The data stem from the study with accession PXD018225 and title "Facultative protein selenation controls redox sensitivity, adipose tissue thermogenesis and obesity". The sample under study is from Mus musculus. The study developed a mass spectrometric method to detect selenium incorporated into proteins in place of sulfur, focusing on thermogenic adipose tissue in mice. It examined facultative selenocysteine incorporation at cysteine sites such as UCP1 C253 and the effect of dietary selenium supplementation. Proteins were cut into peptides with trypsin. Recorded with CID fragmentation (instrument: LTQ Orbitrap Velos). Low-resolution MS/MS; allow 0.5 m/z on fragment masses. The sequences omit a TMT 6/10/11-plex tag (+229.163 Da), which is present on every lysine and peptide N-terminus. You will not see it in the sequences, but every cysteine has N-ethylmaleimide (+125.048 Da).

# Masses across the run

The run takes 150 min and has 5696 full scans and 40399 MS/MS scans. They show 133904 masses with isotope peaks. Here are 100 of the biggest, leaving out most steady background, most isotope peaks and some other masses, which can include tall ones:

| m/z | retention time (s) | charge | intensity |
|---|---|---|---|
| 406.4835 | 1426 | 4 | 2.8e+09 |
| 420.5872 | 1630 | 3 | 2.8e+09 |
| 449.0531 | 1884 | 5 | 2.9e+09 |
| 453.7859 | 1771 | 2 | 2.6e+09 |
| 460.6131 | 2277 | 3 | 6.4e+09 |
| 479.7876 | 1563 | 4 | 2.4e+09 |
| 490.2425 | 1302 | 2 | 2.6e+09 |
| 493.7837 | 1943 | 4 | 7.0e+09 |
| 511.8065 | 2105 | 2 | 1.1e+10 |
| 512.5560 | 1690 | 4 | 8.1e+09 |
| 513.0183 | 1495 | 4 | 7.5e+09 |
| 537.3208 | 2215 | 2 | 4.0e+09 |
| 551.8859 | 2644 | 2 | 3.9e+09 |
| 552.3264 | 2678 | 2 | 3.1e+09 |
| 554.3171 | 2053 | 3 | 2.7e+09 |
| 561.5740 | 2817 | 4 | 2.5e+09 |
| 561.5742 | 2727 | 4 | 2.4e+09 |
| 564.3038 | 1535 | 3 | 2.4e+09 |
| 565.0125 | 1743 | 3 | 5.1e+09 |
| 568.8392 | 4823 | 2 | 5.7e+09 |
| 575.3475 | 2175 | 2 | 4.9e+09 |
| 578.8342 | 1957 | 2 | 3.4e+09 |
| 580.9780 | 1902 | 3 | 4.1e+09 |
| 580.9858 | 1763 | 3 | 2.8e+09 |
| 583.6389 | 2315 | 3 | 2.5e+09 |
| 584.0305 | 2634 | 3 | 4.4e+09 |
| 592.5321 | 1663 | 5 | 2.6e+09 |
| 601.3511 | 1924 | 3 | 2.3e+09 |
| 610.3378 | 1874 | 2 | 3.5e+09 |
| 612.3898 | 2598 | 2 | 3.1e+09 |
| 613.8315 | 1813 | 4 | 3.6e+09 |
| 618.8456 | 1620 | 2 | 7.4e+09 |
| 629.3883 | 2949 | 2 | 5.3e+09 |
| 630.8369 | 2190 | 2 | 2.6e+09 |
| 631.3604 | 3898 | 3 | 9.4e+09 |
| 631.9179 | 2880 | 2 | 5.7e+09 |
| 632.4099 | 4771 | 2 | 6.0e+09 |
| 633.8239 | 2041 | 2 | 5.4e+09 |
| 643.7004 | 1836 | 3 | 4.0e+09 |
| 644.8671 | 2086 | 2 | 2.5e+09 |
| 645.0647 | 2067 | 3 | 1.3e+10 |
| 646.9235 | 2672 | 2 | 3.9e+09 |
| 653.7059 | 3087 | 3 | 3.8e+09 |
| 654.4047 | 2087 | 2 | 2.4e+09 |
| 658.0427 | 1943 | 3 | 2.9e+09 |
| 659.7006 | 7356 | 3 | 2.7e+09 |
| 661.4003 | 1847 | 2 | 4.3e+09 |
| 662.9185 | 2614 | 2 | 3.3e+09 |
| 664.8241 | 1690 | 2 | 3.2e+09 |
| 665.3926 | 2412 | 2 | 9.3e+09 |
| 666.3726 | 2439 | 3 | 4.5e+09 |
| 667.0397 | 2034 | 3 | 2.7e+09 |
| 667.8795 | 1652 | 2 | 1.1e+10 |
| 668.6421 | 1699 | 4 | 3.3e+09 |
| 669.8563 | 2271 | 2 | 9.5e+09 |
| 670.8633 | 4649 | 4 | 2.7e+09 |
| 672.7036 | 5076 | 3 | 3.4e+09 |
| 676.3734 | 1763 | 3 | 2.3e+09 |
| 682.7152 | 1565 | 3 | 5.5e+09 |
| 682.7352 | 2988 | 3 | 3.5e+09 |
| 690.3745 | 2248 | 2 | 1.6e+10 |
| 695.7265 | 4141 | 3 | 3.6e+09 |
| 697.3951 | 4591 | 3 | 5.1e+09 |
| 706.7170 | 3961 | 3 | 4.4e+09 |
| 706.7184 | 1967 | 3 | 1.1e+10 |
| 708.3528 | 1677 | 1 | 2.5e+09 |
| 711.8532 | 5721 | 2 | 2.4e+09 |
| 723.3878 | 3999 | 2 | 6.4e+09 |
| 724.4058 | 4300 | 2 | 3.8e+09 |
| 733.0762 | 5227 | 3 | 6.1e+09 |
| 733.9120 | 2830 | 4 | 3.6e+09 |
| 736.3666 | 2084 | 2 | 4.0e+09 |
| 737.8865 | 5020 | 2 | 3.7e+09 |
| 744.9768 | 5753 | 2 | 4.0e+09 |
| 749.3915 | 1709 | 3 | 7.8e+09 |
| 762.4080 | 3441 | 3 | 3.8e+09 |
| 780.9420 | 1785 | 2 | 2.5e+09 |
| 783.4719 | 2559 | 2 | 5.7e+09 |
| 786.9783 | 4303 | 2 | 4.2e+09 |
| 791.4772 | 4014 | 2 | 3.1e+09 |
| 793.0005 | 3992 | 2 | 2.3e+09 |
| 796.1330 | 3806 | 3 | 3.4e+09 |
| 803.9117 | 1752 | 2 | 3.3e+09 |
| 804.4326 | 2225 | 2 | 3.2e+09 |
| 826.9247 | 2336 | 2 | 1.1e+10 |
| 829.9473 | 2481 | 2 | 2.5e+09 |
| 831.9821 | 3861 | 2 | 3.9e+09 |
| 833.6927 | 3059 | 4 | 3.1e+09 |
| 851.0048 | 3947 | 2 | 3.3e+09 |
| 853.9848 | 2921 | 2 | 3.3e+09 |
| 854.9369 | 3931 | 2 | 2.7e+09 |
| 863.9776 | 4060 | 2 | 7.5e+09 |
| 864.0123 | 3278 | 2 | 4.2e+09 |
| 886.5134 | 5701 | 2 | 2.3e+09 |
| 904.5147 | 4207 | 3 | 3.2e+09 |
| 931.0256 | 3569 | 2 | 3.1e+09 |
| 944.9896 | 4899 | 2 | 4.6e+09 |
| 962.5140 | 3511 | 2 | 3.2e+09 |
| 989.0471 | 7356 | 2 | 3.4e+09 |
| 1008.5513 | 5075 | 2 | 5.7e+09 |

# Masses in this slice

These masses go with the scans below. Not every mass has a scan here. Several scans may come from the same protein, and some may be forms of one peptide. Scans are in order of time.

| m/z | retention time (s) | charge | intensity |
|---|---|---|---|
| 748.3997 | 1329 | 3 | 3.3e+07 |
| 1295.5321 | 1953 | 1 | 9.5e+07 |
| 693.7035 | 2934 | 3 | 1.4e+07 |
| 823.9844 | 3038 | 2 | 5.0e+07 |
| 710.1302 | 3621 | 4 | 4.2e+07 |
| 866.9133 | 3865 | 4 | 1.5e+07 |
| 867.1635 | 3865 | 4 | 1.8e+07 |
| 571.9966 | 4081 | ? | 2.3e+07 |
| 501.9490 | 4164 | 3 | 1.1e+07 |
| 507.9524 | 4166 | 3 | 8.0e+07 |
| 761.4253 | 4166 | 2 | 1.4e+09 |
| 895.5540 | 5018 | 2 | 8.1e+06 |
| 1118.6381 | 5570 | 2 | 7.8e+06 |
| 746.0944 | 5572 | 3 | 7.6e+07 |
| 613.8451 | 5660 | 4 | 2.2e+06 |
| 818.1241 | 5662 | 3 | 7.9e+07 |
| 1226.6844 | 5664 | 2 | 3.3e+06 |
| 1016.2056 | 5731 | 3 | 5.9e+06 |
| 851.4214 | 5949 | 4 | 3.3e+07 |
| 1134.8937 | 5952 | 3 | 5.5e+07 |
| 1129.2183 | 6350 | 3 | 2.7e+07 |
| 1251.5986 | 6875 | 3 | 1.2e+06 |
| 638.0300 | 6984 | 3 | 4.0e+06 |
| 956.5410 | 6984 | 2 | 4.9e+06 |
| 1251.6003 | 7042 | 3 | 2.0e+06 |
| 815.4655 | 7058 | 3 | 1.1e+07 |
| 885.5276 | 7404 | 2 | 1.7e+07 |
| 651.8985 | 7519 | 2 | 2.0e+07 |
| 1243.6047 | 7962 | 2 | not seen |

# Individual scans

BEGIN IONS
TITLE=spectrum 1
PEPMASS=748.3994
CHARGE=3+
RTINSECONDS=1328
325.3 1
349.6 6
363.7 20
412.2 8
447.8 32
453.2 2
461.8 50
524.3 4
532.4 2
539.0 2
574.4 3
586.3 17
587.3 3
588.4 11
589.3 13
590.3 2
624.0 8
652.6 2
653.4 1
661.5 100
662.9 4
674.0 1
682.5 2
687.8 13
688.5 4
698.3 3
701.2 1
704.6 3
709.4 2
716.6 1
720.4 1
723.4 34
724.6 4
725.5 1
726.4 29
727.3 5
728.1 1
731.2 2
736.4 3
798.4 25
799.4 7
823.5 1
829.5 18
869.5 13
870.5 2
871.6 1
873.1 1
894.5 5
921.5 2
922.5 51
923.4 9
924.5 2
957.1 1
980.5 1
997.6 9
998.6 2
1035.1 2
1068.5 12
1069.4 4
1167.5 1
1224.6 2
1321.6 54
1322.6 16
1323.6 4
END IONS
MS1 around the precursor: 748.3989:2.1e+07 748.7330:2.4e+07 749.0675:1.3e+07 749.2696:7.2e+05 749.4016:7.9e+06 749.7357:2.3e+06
Assignment: GSGTGHPVPGVAQAPDSPAGVR [confident]
Ion assignments: 363.7: b6(2+) | 412.2: b7(2+) | 461.8: b8(2+) | 532.4: b4 | 539.0: b10(2+) | 586.3: y6 | 587.3: y6+i | 588.4: b11(2+) | 589.3: b5 | 590.3: b5+i | 661.5: y14(2+) | 687.8: b13(2+) | 698.3: a6 | 723.4: b14(2+) | 726.4: b6 | 727.3: b6+i | 798.4: y8 | 799.4: y8+i | 829.5: b16(2+) | 869.5: y9 | 870.5: y9+i | 894.5: a8 | 922.5: b8 | 923.4: b8+i | 997.6: y10 | 998.6: y10+i | 1035.1: b21(2+) | 1068.5: y11 | 1069.4: y11+i | 1224.6: y13 | 1321.6: y14 | 1322.6: y14+i

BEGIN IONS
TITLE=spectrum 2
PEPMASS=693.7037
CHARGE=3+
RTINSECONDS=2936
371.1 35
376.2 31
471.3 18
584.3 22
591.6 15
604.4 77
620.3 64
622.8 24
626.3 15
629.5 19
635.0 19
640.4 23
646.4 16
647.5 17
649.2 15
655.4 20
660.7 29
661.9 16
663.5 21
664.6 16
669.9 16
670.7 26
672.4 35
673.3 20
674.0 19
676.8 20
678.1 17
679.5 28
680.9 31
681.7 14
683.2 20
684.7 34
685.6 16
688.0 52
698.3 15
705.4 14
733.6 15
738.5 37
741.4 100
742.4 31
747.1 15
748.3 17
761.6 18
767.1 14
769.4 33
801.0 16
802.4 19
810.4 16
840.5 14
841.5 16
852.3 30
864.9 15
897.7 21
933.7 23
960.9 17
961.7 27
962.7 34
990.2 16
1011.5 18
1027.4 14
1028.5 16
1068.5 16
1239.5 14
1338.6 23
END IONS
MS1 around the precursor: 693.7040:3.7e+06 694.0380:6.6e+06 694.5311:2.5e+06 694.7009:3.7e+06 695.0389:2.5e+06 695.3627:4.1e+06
Assignment: LQINAQNCVHCK [confident]
Ion assignments: 371.1: y3(2+) | 376.2: y1 | 471.3: b2 | 584.3: b3 | 604.4: y2 | 620.3: b8(2+) | 669.9: b9(2+) | 688.0: p-18(3+) | 698.3: b4 | 738.5: b10(2+) | 741.4: y3 | 742.4: y3+i | 748.3: y9(2+) | 769.4: b5 | 840.5: y4 | 1011.5: b7 | 1068.5: y5 | 1239.5: b8 | 1338.6: b9

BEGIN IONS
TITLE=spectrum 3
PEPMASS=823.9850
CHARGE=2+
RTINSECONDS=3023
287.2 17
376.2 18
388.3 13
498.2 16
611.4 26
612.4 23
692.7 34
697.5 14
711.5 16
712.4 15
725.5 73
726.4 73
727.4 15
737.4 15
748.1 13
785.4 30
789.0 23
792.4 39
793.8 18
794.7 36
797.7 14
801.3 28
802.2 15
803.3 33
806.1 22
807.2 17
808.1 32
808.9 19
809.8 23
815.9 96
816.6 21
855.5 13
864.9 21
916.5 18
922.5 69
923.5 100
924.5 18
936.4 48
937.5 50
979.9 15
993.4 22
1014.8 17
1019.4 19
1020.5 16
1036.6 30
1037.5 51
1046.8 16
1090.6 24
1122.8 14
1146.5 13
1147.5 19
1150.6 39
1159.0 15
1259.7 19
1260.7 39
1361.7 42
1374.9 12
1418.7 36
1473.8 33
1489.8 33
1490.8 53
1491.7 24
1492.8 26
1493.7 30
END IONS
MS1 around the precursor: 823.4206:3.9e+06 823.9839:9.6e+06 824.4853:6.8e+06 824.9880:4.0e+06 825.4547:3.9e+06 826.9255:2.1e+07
Assignment: GPNLNPNPLINVR [confident]
Ion assignments: 287.2: b1 | 388.3: y3 | 498.2: b3 | 611.4: b4 | 697.5: a5 | 711.5: y6 | 725.5: b5 | 815.9: p-17(2+) | 922.5: y8 | 936.4: b7 | 1036.6: y9 | 1146.5: b9 | 1259.7: b10

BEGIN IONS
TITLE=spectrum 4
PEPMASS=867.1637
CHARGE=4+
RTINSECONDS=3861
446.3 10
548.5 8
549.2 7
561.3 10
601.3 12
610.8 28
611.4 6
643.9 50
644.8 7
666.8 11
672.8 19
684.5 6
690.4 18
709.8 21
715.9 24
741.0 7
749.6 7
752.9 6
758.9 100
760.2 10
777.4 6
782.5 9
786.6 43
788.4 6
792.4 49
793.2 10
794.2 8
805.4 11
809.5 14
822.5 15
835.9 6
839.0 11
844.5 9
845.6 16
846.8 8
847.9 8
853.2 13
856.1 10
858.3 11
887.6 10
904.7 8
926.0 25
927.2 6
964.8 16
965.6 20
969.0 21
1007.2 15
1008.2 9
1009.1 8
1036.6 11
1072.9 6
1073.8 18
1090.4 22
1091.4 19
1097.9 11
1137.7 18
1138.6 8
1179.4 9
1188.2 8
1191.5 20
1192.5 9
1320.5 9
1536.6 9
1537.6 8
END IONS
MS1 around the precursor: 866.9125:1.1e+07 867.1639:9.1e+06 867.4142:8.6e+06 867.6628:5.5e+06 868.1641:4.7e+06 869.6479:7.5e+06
Assignment: CKELFSSHQWVSEETCGDEDSLAR isolated at M+1 [confident]
Ion assignments: 446.3: y4 | 561.3: y5 | 643.9: b11(3+) | 690.4: y6 | 715.9: b13(3+) | 758.9: b14(3+) or b8(2+) | 786.6: b15-18(3+) | 788.4: y7-17 | 792.4: b15(3+) | 805.4: y7 | 809.5: y14-18(2+) | 822.5: b9(2+) | 887.6: b17(3+) | 926.0: b18(3+) | 969.0: b19(3+) | 1090.4: y9 | 1091.4: y9+i | 1097.9: b23(3+) | 1137.7: b14(2+) | 1188.2: b15(2+) | 1191.5: y10 | 1192.5: y10+i | 1320.5: y11 | 1536.6: y13 | 1537.6: y13+i

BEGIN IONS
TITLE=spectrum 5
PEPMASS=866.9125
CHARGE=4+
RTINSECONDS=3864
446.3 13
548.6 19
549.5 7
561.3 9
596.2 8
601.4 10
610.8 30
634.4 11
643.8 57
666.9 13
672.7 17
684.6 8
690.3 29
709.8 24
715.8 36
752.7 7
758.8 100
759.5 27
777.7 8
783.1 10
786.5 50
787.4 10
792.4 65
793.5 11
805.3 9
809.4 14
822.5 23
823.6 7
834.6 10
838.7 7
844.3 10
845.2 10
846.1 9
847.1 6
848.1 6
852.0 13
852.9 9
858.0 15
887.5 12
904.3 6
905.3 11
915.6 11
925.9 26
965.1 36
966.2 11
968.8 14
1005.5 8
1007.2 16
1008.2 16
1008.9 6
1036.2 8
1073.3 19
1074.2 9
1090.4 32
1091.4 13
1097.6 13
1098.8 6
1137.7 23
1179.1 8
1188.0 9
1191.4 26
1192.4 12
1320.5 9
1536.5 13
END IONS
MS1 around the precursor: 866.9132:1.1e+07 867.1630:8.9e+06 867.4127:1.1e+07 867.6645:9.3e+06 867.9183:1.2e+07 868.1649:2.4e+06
Assignment: CKELFSSHQWVSEETCGDEDSLAR [confident]
Ion assignments: 446.3: y4 | 561.3: y5 | 596.2: y10(2+) | 690.3: y6 | 715.8: b13(3+) | 758.8: b14(3+) or b8(2+) | 792.4: b15(3+) | 805.3: y7 | 809.4: y14-18(2+) | 822.5: b9(2+) | 844.3: y8-18 | 887.5: b17(3+) | 915.6: b10(2+) | 925.9: b18(3+) | 965.1: b11(2+) | 1008.9: b12(2+) | 1036.2: b21(3+) | 1073.3: b13(2+) or y9-17 | 1090.4: y9 | 1091.4: y9+i | 1097.6: b23(3+) | 1137.7: b14(2+) | 1179.1: b15-18(2+) | 1188.0: b15(2+) | 1191.4: y10 | 1192.4: y10+i | 1320.5: y11 | 1536.5: y13

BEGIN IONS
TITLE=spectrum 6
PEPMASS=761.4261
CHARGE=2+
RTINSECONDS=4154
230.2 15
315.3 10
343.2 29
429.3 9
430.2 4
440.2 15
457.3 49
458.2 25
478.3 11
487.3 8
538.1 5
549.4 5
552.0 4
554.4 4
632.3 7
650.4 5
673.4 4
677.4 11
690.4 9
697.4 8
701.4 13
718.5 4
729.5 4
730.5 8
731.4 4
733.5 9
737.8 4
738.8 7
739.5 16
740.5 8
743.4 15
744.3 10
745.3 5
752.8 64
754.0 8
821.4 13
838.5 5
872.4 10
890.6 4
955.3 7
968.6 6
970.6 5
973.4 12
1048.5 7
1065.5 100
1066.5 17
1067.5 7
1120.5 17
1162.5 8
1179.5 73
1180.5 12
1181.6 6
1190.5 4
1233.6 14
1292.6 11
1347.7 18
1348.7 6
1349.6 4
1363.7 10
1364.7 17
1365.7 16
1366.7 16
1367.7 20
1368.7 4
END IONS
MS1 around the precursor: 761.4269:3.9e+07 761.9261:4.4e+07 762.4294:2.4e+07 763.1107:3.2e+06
Assignment: LNPFGNTFLNR [confident]
Ion assignments: 315.3: a1 | 343.2: b1 | 429.3: a2 | 440.2: b2-17 | 457.3: b2 | 549.4: y4 | 554.4: b3 | 632.3: y5-18 | 650.4: y5 | 673.4: a4 | 701.4: b4 | 730.5: a5 | 752.8: p-18(2+) | 821.4: y7 | 872.4: b6 | 968.6: y8 | 973.4: b7 | 1048.5: y9-17 | 1065.5: y9 | 1066.5: y9+i | 1120.5: b8 | 1162.5: y10-17 | 1179.5: y10 | 1180.5: y10+i | 1233.6: b9 | 1347.7: b10 | 1348.7: b10+i

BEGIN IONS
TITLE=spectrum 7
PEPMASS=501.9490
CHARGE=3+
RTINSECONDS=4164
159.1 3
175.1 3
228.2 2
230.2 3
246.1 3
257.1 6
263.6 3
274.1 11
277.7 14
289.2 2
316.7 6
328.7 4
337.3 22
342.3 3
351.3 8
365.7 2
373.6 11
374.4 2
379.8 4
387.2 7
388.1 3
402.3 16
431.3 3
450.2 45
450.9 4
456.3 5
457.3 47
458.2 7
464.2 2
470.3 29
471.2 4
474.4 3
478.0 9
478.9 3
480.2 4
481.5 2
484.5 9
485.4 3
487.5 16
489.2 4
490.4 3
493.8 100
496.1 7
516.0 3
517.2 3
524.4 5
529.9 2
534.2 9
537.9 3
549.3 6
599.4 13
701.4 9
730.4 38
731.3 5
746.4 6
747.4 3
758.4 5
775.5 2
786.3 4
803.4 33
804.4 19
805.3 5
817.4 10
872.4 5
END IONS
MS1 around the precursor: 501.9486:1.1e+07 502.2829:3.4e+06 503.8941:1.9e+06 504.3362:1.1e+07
Relative to scan 6, this peptide measures about 18.01 Da lighter. Recurring here: that scan's b2, b4 and y4. Moved by the same mass: scan 6's y7 to 803.4.
Assignment: LNPFGNT(-18.01)FLNR [probable]
Ion assignments: 175.1: y1 | 277.7: b3(2+) | 289.2: y2 | 316.7: y5(2+) | 373.6: y6(2+) | 402.3: y3 | 457.3: b2 | 458.2: b2+i | 524.4: y9(2+) | 549.3: y4 | 599.4: b9-18(2+) | 701.4: b4 | 746.4: y6 | 747.4: y6+i | 758.4: b5 | 803.4: y7 | 804.4: y7+i

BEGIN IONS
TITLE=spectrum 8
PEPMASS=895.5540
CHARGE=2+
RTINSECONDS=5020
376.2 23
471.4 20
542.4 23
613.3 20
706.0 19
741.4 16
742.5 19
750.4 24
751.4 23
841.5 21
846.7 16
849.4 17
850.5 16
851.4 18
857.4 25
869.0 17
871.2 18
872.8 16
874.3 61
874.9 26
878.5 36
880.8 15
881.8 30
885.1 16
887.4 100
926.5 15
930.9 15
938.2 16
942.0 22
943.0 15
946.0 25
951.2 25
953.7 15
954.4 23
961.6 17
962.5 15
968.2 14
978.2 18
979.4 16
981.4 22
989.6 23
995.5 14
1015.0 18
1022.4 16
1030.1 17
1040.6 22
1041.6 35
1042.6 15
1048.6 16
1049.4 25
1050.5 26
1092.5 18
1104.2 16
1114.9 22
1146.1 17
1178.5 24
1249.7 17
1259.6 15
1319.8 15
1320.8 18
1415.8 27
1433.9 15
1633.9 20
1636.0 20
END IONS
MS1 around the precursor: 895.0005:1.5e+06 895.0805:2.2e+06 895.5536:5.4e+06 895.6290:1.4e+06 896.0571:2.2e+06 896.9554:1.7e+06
Assignment: QLAAQSLVFNLK [confident]
Ion assignments: 376.2: y1 | 471.4: b2 | 542.4: b3 | 613.3: b4 | 741.4: b5 | 750.4: y4 | 849.4: y5 | 887.4: p-17(2+) | 1040.6: b8 | 1049.4: y7 | 1319.8: y10 | 1415.8: y11-17

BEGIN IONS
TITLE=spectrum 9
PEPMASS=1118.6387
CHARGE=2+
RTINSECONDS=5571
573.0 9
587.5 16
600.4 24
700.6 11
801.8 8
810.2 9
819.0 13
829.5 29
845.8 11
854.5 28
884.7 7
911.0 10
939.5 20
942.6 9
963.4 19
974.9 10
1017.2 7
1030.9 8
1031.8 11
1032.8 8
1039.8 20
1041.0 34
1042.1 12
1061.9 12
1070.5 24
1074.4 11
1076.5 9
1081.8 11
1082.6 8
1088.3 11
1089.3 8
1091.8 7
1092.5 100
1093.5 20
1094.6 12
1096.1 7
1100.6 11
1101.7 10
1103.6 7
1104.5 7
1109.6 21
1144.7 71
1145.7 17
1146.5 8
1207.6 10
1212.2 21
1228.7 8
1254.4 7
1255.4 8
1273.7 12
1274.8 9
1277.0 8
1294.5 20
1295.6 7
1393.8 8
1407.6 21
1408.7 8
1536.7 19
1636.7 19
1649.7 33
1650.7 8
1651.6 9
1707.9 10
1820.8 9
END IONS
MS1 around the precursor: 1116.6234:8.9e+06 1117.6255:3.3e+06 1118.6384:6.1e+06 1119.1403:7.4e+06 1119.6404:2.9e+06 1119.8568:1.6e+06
Assignment: KLEISDEFSEAIGALR [confident]
Ion assignments: 587.5: b1 | 600.4: y6 | 700.6: b2 | 819.0: b10(2+) | 829.5: b3 | 854.5: b11(2+) | 911.0: b12(2+) | 939.5: b13(2+) | 942.6: b4 | 963.4: y9 | 1092.5: y10 | 1093.5: y10+i | 1109.6: p-18(2+) | 1144.7: b6 | 1145.7: b6+i | 1207.6: y11 | 1273.7: b7 | 1274.8: b7+i | 1294.5: y12 | 1295.6: y12+i | 1407.6: y13 | 1408.7: y13+i | 1536.7: y14 | 1636.7: b10 | 1649.7: y15 | 1650.7: y15+i | 1707.9: b11 | 1820.8: b12

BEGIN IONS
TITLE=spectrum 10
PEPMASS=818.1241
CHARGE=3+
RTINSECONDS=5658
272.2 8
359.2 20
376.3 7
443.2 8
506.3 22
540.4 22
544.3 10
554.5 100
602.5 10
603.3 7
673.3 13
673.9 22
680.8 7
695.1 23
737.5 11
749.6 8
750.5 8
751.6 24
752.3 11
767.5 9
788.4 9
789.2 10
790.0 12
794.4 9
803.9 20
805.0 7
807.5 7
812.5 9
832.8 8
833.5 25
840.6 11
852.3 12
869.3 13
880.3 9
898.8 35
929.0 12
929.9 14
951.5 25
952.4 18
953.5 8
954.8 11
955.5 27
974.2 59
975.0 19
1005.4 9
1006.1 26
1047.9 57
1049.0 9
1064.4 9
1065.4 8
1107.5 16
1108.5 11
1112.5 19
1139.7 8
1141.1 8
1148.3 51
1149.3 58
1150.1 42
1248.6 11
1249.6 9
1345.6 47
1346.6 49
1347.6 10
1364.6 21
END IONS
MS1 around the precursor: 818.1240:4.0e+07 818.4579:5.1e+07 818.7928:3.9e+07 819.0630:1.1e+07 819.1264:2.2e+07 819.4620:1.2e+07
Assignment: EFPFKPPSIYMITPNGR [confident]
Ion assignments: 359.2: b1 | 443.2: y4 | 506.3: b2 | 544.3: y5 | 554.5: b5(2+) | 673.3: y12(2+) | 695.1: b8(2+) | 750.5: b4 | 751.6: b9(2+) | 788.4: y7 | 833.5: b10(2+) | 852.3: y13(2+) | 898.8: b11(2+) | 951.5: y8 | 952.4: y8+i | 955.5: b12(2+) | 974.2: y15(2+) | 1005.4: b13(2+) | 1047.9: y16(2+) | 1064.4: y9 | 1107.5: b5 | 1108.5: b5+i | 1139.7: b16(2+) | 1248.6: y11 | 1249.6: y11+i | 1345.6: y12

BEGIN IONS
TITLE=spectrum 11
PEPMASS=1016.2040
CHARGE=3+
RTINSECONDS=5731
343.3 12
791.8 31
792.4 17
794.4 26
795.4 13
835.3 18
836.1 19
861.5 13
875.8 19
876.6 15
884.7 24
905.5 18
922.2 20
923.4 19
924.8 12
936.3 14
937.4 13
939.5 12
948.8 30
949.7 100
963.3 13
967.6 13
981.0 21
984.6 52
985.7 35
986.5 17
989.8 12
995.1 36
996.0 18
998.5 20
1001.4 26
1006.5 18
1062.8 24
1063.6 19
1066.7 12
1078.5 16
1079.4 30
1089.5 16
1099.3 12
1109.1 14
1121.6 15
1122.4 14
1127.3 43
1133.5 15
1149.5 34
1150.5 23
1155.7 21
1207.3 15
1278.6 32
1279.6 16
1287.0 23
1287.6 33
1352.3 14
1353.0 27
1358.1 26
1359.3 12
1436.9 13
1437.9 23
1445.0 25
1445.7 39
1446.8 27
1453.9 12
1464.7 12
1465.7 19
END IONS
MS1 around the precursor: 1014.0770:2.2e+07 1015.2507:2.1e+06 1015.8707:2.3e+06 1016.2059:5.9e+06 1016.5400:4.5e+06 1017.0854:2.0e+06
Assignment: LMPLLRQ(+0.98)EELESVEAGVQGGAFEGTR [possible] or LMPLLRQEELESVEAGVQGGAFEGTR isolated at M+1 [unlikely] or LMPLLRQEELESVEAGVQ(+0.98)GGAFEGTR [unlikely]
Ion assignments (top candidate): 343.3: b1 | 791.8: b11(2+) | 794.4: y8 | 795.4: y8+i | 905.5: y9-17 | 949.7: b14(2+) | 1078.5: y11 | 1127.3: b18(2+) | 1149.5: y12 | 1150.5: y12+i | 1155.7: b19(2+) | 1278.6: y13 | 1279.6: y13+i | 1287.6: y24(2+) | 1353.0: y25(2+) | 1358.1: b23(2+) | 1436.9: b25(2+) or b10-17 | 1453.9: b10 | 1464.7: y15

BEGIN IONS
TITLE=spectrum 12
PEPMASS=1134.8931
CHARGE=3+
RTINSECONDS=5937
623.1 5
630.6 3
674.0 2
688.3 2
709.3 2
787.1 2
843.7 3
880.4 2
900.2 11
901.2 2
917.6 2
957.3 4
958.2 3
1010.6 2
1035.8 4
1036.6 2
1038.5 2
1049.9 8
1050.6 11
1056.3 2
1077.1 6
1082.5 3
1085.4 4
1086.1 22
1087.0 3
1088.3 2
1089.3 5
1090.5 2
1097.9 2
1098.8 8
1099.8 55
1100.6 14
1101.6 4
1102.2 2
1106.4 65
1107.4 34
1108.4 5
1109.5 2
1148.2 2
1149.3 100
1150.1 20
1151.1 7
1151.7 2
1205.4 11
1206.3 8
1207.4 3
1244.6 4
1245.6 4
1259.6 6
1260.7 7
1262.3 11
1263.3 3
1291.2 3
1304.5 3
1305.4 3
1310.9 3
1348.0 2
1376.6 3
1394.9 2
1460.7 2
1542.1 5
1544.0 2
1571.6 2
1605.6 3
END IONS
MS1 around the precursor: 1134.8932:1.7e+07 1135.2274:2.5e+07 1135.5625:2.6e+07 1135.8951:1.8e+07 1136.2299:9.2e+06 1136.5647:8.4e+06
Assignment: TCDIKDPSQNINWVVPEGGGGPAYNGM [confident]
Ion assignments: 880.4: y10 | 900.2: b11(2+) | 1049.9: b13(2+) | 1089.3: y12-17 | 1090.5: y12-17+i | 1099.8: b14(2+) | 1106.4: y12 | 1107.4: y12+i | 1149.3: b15(2+) | 1205.4: y13 | 1206.3: y13+i | 1259.6: b6 | 1262.3: b17(2+) | 1304.5: y14

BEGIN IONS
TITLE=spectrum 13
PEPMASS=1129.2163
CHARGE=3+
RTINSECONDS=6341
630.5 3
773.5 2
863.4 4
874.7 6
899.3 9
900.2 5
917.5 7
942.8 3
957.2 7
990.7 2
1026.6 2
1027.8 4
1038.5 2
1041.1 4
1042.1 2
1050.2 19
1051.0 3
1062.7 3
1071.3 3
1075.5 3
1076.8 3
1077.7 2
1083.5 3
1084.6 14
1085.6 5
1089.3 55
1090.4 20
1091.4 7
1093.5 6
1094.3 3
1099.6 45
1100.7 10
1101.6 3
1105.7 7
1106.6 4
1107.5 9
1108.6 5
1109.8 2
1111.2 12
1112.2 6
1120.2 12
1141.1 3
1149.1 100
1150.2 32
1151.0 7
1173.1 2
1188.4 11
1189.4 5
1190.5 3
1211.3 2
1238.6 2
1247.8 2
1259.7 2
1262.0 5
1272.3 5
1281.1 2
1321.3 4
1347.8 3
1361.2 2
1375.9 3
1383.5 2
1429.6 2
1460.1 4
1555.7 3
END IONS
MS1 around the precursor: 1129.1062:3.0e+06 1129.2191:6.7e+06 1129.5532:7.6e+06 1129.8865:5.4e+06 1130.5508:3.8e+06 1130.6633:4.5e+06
Assignment: TCDIKDPSQNINWVVPEGGGGPAYN(-17.03)GM [unlikely]
Ion assignments: 863.4: y10 | 1050.2: b13(2+) | 1089.3: y12 | 1090.4: y12+i | 1099.6: b14(2+) | 1149.1: b15(2+) | 1188.4: y13 | 1189.4: y13+i | 1259.7: b6

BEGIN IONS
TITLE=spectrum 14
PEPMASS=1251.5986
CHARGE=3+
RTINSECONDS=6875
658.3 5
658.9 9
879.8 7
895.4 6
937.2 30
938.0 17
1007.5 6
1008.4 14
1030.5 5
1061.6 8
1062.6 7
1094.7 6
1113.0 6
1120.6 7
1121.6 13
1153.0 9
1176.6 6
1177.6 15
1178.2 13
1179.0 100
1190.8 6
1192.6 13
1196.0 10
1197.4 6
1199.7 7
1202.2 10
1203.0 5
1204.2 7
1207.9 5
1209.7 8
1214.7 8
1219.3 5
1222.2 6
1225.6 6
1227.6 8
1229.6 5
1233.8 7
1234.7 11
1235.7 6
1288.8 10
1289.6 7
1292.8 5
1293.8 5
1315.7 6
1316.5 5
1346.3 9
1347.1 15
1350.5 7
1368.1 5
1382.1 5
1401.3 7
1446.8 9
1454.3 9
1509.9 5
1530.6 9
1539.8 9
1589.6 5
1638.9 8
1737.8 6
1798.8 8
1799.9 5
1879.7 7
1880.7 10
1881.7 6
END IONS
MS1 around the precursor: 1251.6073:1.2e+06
Assignment: none found

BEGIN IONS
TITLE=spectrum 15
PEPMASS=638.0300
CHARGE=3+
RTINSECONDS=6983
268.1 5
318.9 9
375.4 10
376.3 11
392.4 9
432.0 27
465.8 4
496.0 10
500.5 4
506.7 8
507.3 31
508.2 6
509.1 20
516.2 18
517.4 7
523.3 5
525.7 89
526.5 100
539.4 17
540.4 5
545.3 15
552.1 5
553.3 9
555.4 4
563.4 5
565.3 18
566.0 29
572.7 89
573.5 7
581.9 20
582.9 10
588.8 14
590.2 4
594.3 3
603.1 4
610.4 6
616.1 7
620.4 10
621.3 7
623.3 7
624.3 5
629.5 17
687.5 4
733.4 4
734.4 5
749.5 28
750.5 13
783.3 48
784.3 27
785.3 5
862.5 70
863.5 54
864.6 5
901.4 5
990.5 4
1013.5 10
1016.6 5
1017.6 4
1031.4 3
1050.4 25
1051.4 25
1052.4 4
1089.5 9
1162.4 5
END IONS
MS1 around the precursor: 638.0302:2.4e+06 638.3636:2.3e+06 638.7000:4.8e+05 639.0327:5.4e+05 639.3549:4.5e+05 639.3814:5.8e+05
Assignment: IPVPILPGLPMNNHGN [probable]
Ion assignments: 318.9: b4(2+) | 375.4: b5(2+) | 392.4: y7(2+) | 432.0: b6(2+) | 509.1: b8(2+) | 525.7: y10(2+) | 539.4: b3 | 540.4: b3+i | 565.3: b9(2+) | 687.5: y13(2+) | 749.5: b5 | 750.5: b5+i | 783.3: y7 | 784.3: y7+i | 862.5: b6 | 1016.6: b8 | 1017.6: b8+i | 1050.4: y10

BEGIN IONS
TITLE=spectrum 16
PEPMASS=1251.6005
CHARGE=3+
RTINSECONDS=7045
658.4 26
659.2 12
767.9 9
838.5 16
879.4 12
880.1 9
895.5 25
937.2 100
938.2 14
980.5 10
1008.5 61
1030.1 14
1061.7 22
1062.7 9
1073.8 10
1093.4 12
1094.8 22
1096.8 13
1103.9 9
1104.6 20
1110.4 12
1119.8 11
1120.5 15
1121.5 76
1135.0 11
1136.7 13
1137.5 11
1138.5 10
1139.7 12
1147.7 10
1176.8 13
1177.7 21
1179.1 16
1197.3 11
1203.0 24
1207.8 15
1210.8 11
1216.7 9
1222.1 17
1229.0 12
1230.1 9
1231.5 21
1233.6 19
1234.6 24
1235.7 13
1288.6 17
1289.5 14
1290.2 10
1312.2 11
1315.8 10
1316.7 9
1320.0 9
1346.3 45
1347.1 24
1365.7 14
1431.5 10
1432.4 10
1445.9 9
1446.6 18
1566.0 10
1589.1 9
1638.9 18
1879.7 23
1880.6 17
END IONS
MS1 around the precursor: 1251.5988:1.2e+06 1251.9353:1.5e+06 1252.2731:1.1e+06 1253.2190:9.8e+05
Assignment: MGPFVERGPDEAIEDGEEGSEDDAEWVVTK isolated at M+1 [probable]
Ion assignments: 658.4: b10(2+) or y4-17 | 879.4: b14(2+) | 937.2: b15(2+) | 1030.1: b17(2+) | 1061.7: y7 | 1094.8: b18(2+) | 1176.8: y8 | 1222.1: b21-18(2+) | 1231.5: b21(2+) | 1288.6: b22(2+) | 1315.8: b10 | 1316.7: b10+i | 1346.3: b23(2+) | 1446.6: b25(2+) | 1589.1: b27(2+) | 1879.7: y15 | 1880.6: y15+i

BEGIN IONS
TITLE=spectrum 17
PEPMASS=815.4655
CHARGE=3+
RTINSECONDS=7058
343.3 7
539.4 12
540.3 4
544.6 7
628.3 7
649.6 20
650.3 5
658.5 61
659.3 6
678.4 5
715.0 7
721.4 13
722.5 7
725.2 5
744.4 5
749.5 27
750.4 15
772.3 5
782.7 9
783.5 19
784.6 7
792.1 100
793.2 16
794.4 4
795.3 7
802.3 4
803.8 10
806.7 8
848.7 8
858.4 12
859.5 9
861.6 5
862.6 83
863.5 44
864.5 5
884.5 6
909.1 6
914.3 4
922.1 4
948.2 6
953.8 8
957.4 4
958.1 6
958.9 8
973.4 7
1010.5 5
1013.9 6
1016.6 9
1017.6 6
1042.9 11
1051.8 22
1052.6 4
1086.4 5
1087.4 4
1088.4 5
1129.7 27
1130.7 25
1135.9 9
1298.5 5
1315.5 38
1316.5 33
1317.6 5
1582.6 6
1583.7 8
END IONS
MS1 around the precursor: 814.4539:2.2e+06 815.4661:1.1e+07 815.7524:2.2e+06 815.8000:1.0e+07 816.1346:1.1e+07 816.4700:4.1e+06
Against scan 15, this peptide measures about 532.31 Da heavier. The peaks in common include scan 15's b3, b5 and b8. Moved by the same mass, divided by the ion's charge: scan 15's y7 to 1315.5 (y11 here), y7(2+) to 658.5 (y11(2+) here), y10 to 1582.6 (y14 here), y10(2+) to 792.1 (y14(2+) here).
Assignment: IPVPILPGLPMNN(+0.98)HGNYIVR [likely] or IPVPILPGLPMNNHGN(+0.98)YIVR [unlikely] or IPVPILPGLPMN(+0.98)NHGNYIVR [unlikely]
Ion assignments (top candidate): 343.3: b1 | 539.4: b3 | 540.3: b3+i | 658.5: y11(2+) | 715.0: y12(2+) | 721.4: y6 | 722.5: y6+i | 749.5: b5 | 750.4: b5+i | 783.5: y14-17(2+) | 792.1: y14(2+) | 848.7: y15(2+) | 858.4: y7 | 859.5: y7+i | 862.6: b6 or b14(2+) | 948.2: b16(2+) | 973.4: y8 | 1016.6: b8 | 1017.6: b8+i | 1051.8: y19(2+) | 1129.7: b9 | 1130.7: b9+i | 1135.9: b19(2+) | 1315.5: y11 | 1316.5: y11+i | 1582.6: y14

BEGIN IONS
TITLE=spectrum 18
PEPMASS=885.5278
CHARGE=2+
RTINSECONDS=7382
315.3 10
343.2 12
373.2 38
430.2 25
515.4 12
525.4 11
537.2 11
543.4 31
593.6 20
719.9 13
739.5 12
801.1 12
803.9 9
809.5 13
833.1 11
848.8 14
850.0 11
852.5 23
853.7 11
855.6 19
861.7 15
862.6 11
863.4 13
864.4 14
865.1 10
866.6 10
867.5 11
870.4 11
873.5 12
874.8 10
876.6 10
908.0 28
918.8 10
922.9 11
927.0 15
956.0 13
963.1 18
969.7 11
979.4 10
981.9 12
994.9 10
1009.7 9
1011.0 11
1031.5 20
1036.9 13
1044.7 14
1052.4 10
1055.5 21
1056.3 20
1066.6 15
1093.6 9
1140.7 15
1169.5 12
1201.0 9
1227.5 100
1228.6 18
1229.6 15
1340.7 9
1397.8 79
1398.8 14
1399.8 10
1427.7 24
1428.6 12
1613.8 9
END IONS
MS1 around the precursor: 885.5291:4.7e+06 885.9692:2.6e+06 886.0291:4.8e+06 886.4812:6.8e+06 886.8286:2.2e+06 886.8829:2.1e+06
Assignment: LSIPVMVVTLDPTR [confident]
Ion assignments: 315.3: a1 | 343.2: b1 | 373.2: y3 | 430.2: b2 | 515.4: a3 | 525.4: b3-18 | 543.4: b3 | 739.5: b5 | 852.5: b6-18 | 853.7: b6-18+i | 870.4: b6 | 876.6: p-18(2+) | 1031.5: y9 | 1227.5: y11 | 1228.6: y11+i | 1340.7: y12 | 1397.8: b11 | 1398.8: b11+i | 1427.7: y13 | 1428.6: y13+i

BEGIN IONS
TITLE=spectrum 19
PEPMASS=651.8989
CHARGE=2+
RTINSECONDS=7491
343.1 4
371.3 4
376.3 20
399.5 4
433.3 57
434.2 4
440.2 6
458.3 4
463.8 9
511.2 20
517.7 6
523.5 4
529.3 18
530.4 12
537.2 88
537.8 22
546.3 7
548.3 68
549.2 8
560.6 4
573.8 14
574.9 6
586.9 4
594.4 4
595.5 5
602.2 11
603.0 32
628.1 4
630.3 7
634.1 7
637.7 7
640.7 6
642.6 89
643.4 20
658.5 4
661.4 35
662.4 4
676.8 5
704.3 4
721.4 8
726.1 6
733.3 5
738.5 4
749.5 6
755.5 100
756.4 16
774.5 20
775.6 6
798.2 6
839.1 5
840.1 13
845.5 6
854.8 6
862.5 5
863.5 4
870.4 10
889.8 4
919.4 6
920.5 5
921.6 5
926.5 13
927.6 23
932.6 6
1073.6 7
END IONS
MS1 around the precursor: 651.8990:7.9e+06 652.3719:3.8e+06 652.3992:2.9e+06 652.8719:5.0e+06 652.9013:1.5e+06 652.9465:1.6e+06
Assignment: unidentified

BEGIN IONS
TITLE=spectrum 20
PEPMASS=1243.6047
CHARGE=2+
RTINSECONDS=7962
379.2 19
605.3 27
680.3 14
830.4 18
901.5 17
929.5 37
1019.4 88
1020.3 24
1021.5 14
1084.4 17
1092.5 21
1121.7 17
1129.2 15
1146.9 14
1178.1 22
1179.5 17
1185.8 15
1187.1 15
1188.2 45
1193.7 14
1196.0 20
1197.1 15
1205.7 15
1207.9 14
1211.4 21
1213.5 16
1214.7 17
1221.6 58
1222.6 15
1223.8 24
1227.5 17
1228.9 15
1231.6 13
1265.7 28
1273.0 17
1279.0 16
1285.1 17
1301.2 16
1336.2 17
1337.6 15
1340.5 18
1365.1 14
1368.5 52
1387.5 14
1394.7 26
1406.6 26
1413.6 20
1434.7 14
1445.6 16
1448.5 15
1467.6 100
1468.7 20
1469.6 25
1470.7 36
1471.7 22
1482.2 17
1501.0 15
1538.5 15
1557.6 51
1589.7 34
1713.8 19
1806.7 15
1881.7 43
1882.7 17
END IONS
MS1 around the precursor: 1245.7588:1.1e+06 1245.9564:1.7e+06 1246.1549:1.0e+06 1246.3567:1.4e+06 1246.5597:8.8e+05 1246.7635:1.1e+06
Assignment: FCPAGVYEFVPLEQ(+0.98)GDGFR [probable]
Ion assignments: 379.2: y3 | 605.3: b2 | 680.3: y6 | 830.4: b5 | 901.5: a6 | 929.5: b6 | 1019.4: y9 | 1020.3: y9+i | 1092.5: b7 | 1193.7: a8 | 1221.6: b8 | 1222.6: b8+i | 1265.7: y11 | 1368.5: b9 | 1394.7: y12 | 1467.6: b10 | 1468.7: b10+i | 1557.6: y13 | 1713.8: y15 | 1806.7: b13 | 1881.7: y17 | 1882.7: y17+i

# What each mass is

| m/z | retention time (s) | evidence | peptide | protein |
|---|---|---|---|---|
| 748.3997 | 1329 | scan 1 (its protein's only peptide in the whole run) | GSGTGHPVPGVAQAPDSPAGVR | Sntb1 (rests on one peptide) |
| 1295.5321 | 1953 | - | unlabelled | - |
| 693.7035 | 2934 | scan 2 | LQINAQNCVHCK | Etfdh |
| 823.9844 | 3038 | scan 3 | GPNLNPNPLINVR | Tmem259 |
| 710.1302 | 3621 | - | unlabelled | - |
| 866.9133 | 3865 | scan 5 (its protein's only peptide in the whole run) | CKELFSSHQWVSEETCGDEDSLAR | Ptpn1 (rests on one peptide) |
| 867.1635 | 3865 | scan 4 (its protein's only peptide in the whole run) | CKELFSSHQWVSEETCGDEDSLAR isolated at M+1 | Ptpn1 (rests on one peptide) |
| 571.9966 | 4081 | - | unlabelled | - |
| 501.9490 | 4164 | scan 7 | LNPFGNT(-18.01)FLNR | Ehd2 |
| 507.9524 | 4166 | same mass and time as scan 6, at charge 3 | LNPFGNTFLNR | Ehd2 |
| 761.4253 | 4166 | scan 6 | LNPFGNTFLNR | Ehd2 |
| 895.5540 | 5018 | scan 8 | QLAAQSLVFNLK | Ube2j2 |
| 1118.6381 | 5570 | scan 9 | KLEISDEFSEAIGALR | Ehd2 |
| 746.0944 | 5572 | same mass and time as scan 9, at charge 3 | KLEISDEFSEAIGALR | Ehd2 |
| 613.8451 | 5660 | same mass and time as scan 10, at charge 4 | EFPFKPPSIYMITPNGR | Ube2j2 |
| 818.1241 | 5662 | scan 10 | EFPFKPPSIYMITPNGR | Ube2j2 |
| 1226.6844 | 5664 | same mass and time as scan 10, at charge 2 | EFPFKPPSIYMITPNGR | Ube2j2 |
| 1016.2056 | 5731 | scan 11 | LMPLLRQ(+0.98)EELESVEAGVQGGAFEGTR (uncertain) | Ehd2, if the peptide is right |
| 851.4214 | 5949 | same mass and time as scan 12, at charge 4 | TCDIKDPSQNINWVVPEGGGGPAYNGM | Etfdh |
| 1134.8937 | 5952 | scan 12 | TCDIKDPSQNINWVVPEGGGGPAYNGM | Etfdh |
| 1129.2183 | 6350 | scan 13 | TCDIKDPSQNINWVVPEGGGGPAYN(-17.03)GM (only a guess) | Etfdh, if the peptide is right |
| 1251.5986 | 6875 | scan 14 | unlabelled | - |
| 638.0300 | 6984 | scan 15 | IPVPILPGLPMNNHGN | Etfdh |
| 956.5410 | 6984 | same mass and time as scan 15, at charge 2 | IPVPILPGLPMNNHGN | Etfdh |
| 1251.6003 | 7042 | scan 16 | MGPFVERGPDEAIEDGEEGSEDDAEWVVTK isolated at M+1 | Ehd2 |
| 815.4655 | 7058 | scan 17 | IPVPILPGLPMNN(+0.98)HGNYIVR (site uncertain) | Etfdh |
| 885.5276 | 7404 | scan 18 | LSIPVMVVTLDPTR | Tmem259 |
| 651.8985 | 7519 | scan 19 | unlabelled | - |
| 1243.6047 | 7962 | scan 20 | FCPAGVYEFVPLEQ(+0.98)GDGFR | Etfdh |

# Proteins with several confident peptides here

- Scans 2, 12, 15, 17 and 20: 5 peptides of Electron transfer flavoprotein-ubiquinone oxidoreductase, mitochondrial (Etfdh, Q921G7). These scans cover residues 155-174 and 559-616 of its 616 residues. Scan 13 may belong here too.
- Scans 3 and 18: 2 peptides of Membralin (Tmem259, Q8CIV2). These scans cover residues 28-40 and 221-234 of its 574 residues.
- Scans 6, 7, 9 and 16: 3 peptides of EH domain-containing protein 2 (Ehd2, Q8BH64). These scans cover residues 125-135, 193-208 and 419-448 of its 543 residues. Scan 11 may belong here too.
- Scans 8 and 10: 2 peptides of Ubiquitin-conjugating enzyme E2 J2 (Ube2j2, Q6P073). These scans cover residues 70-86 and 141-152 of its 259 residues.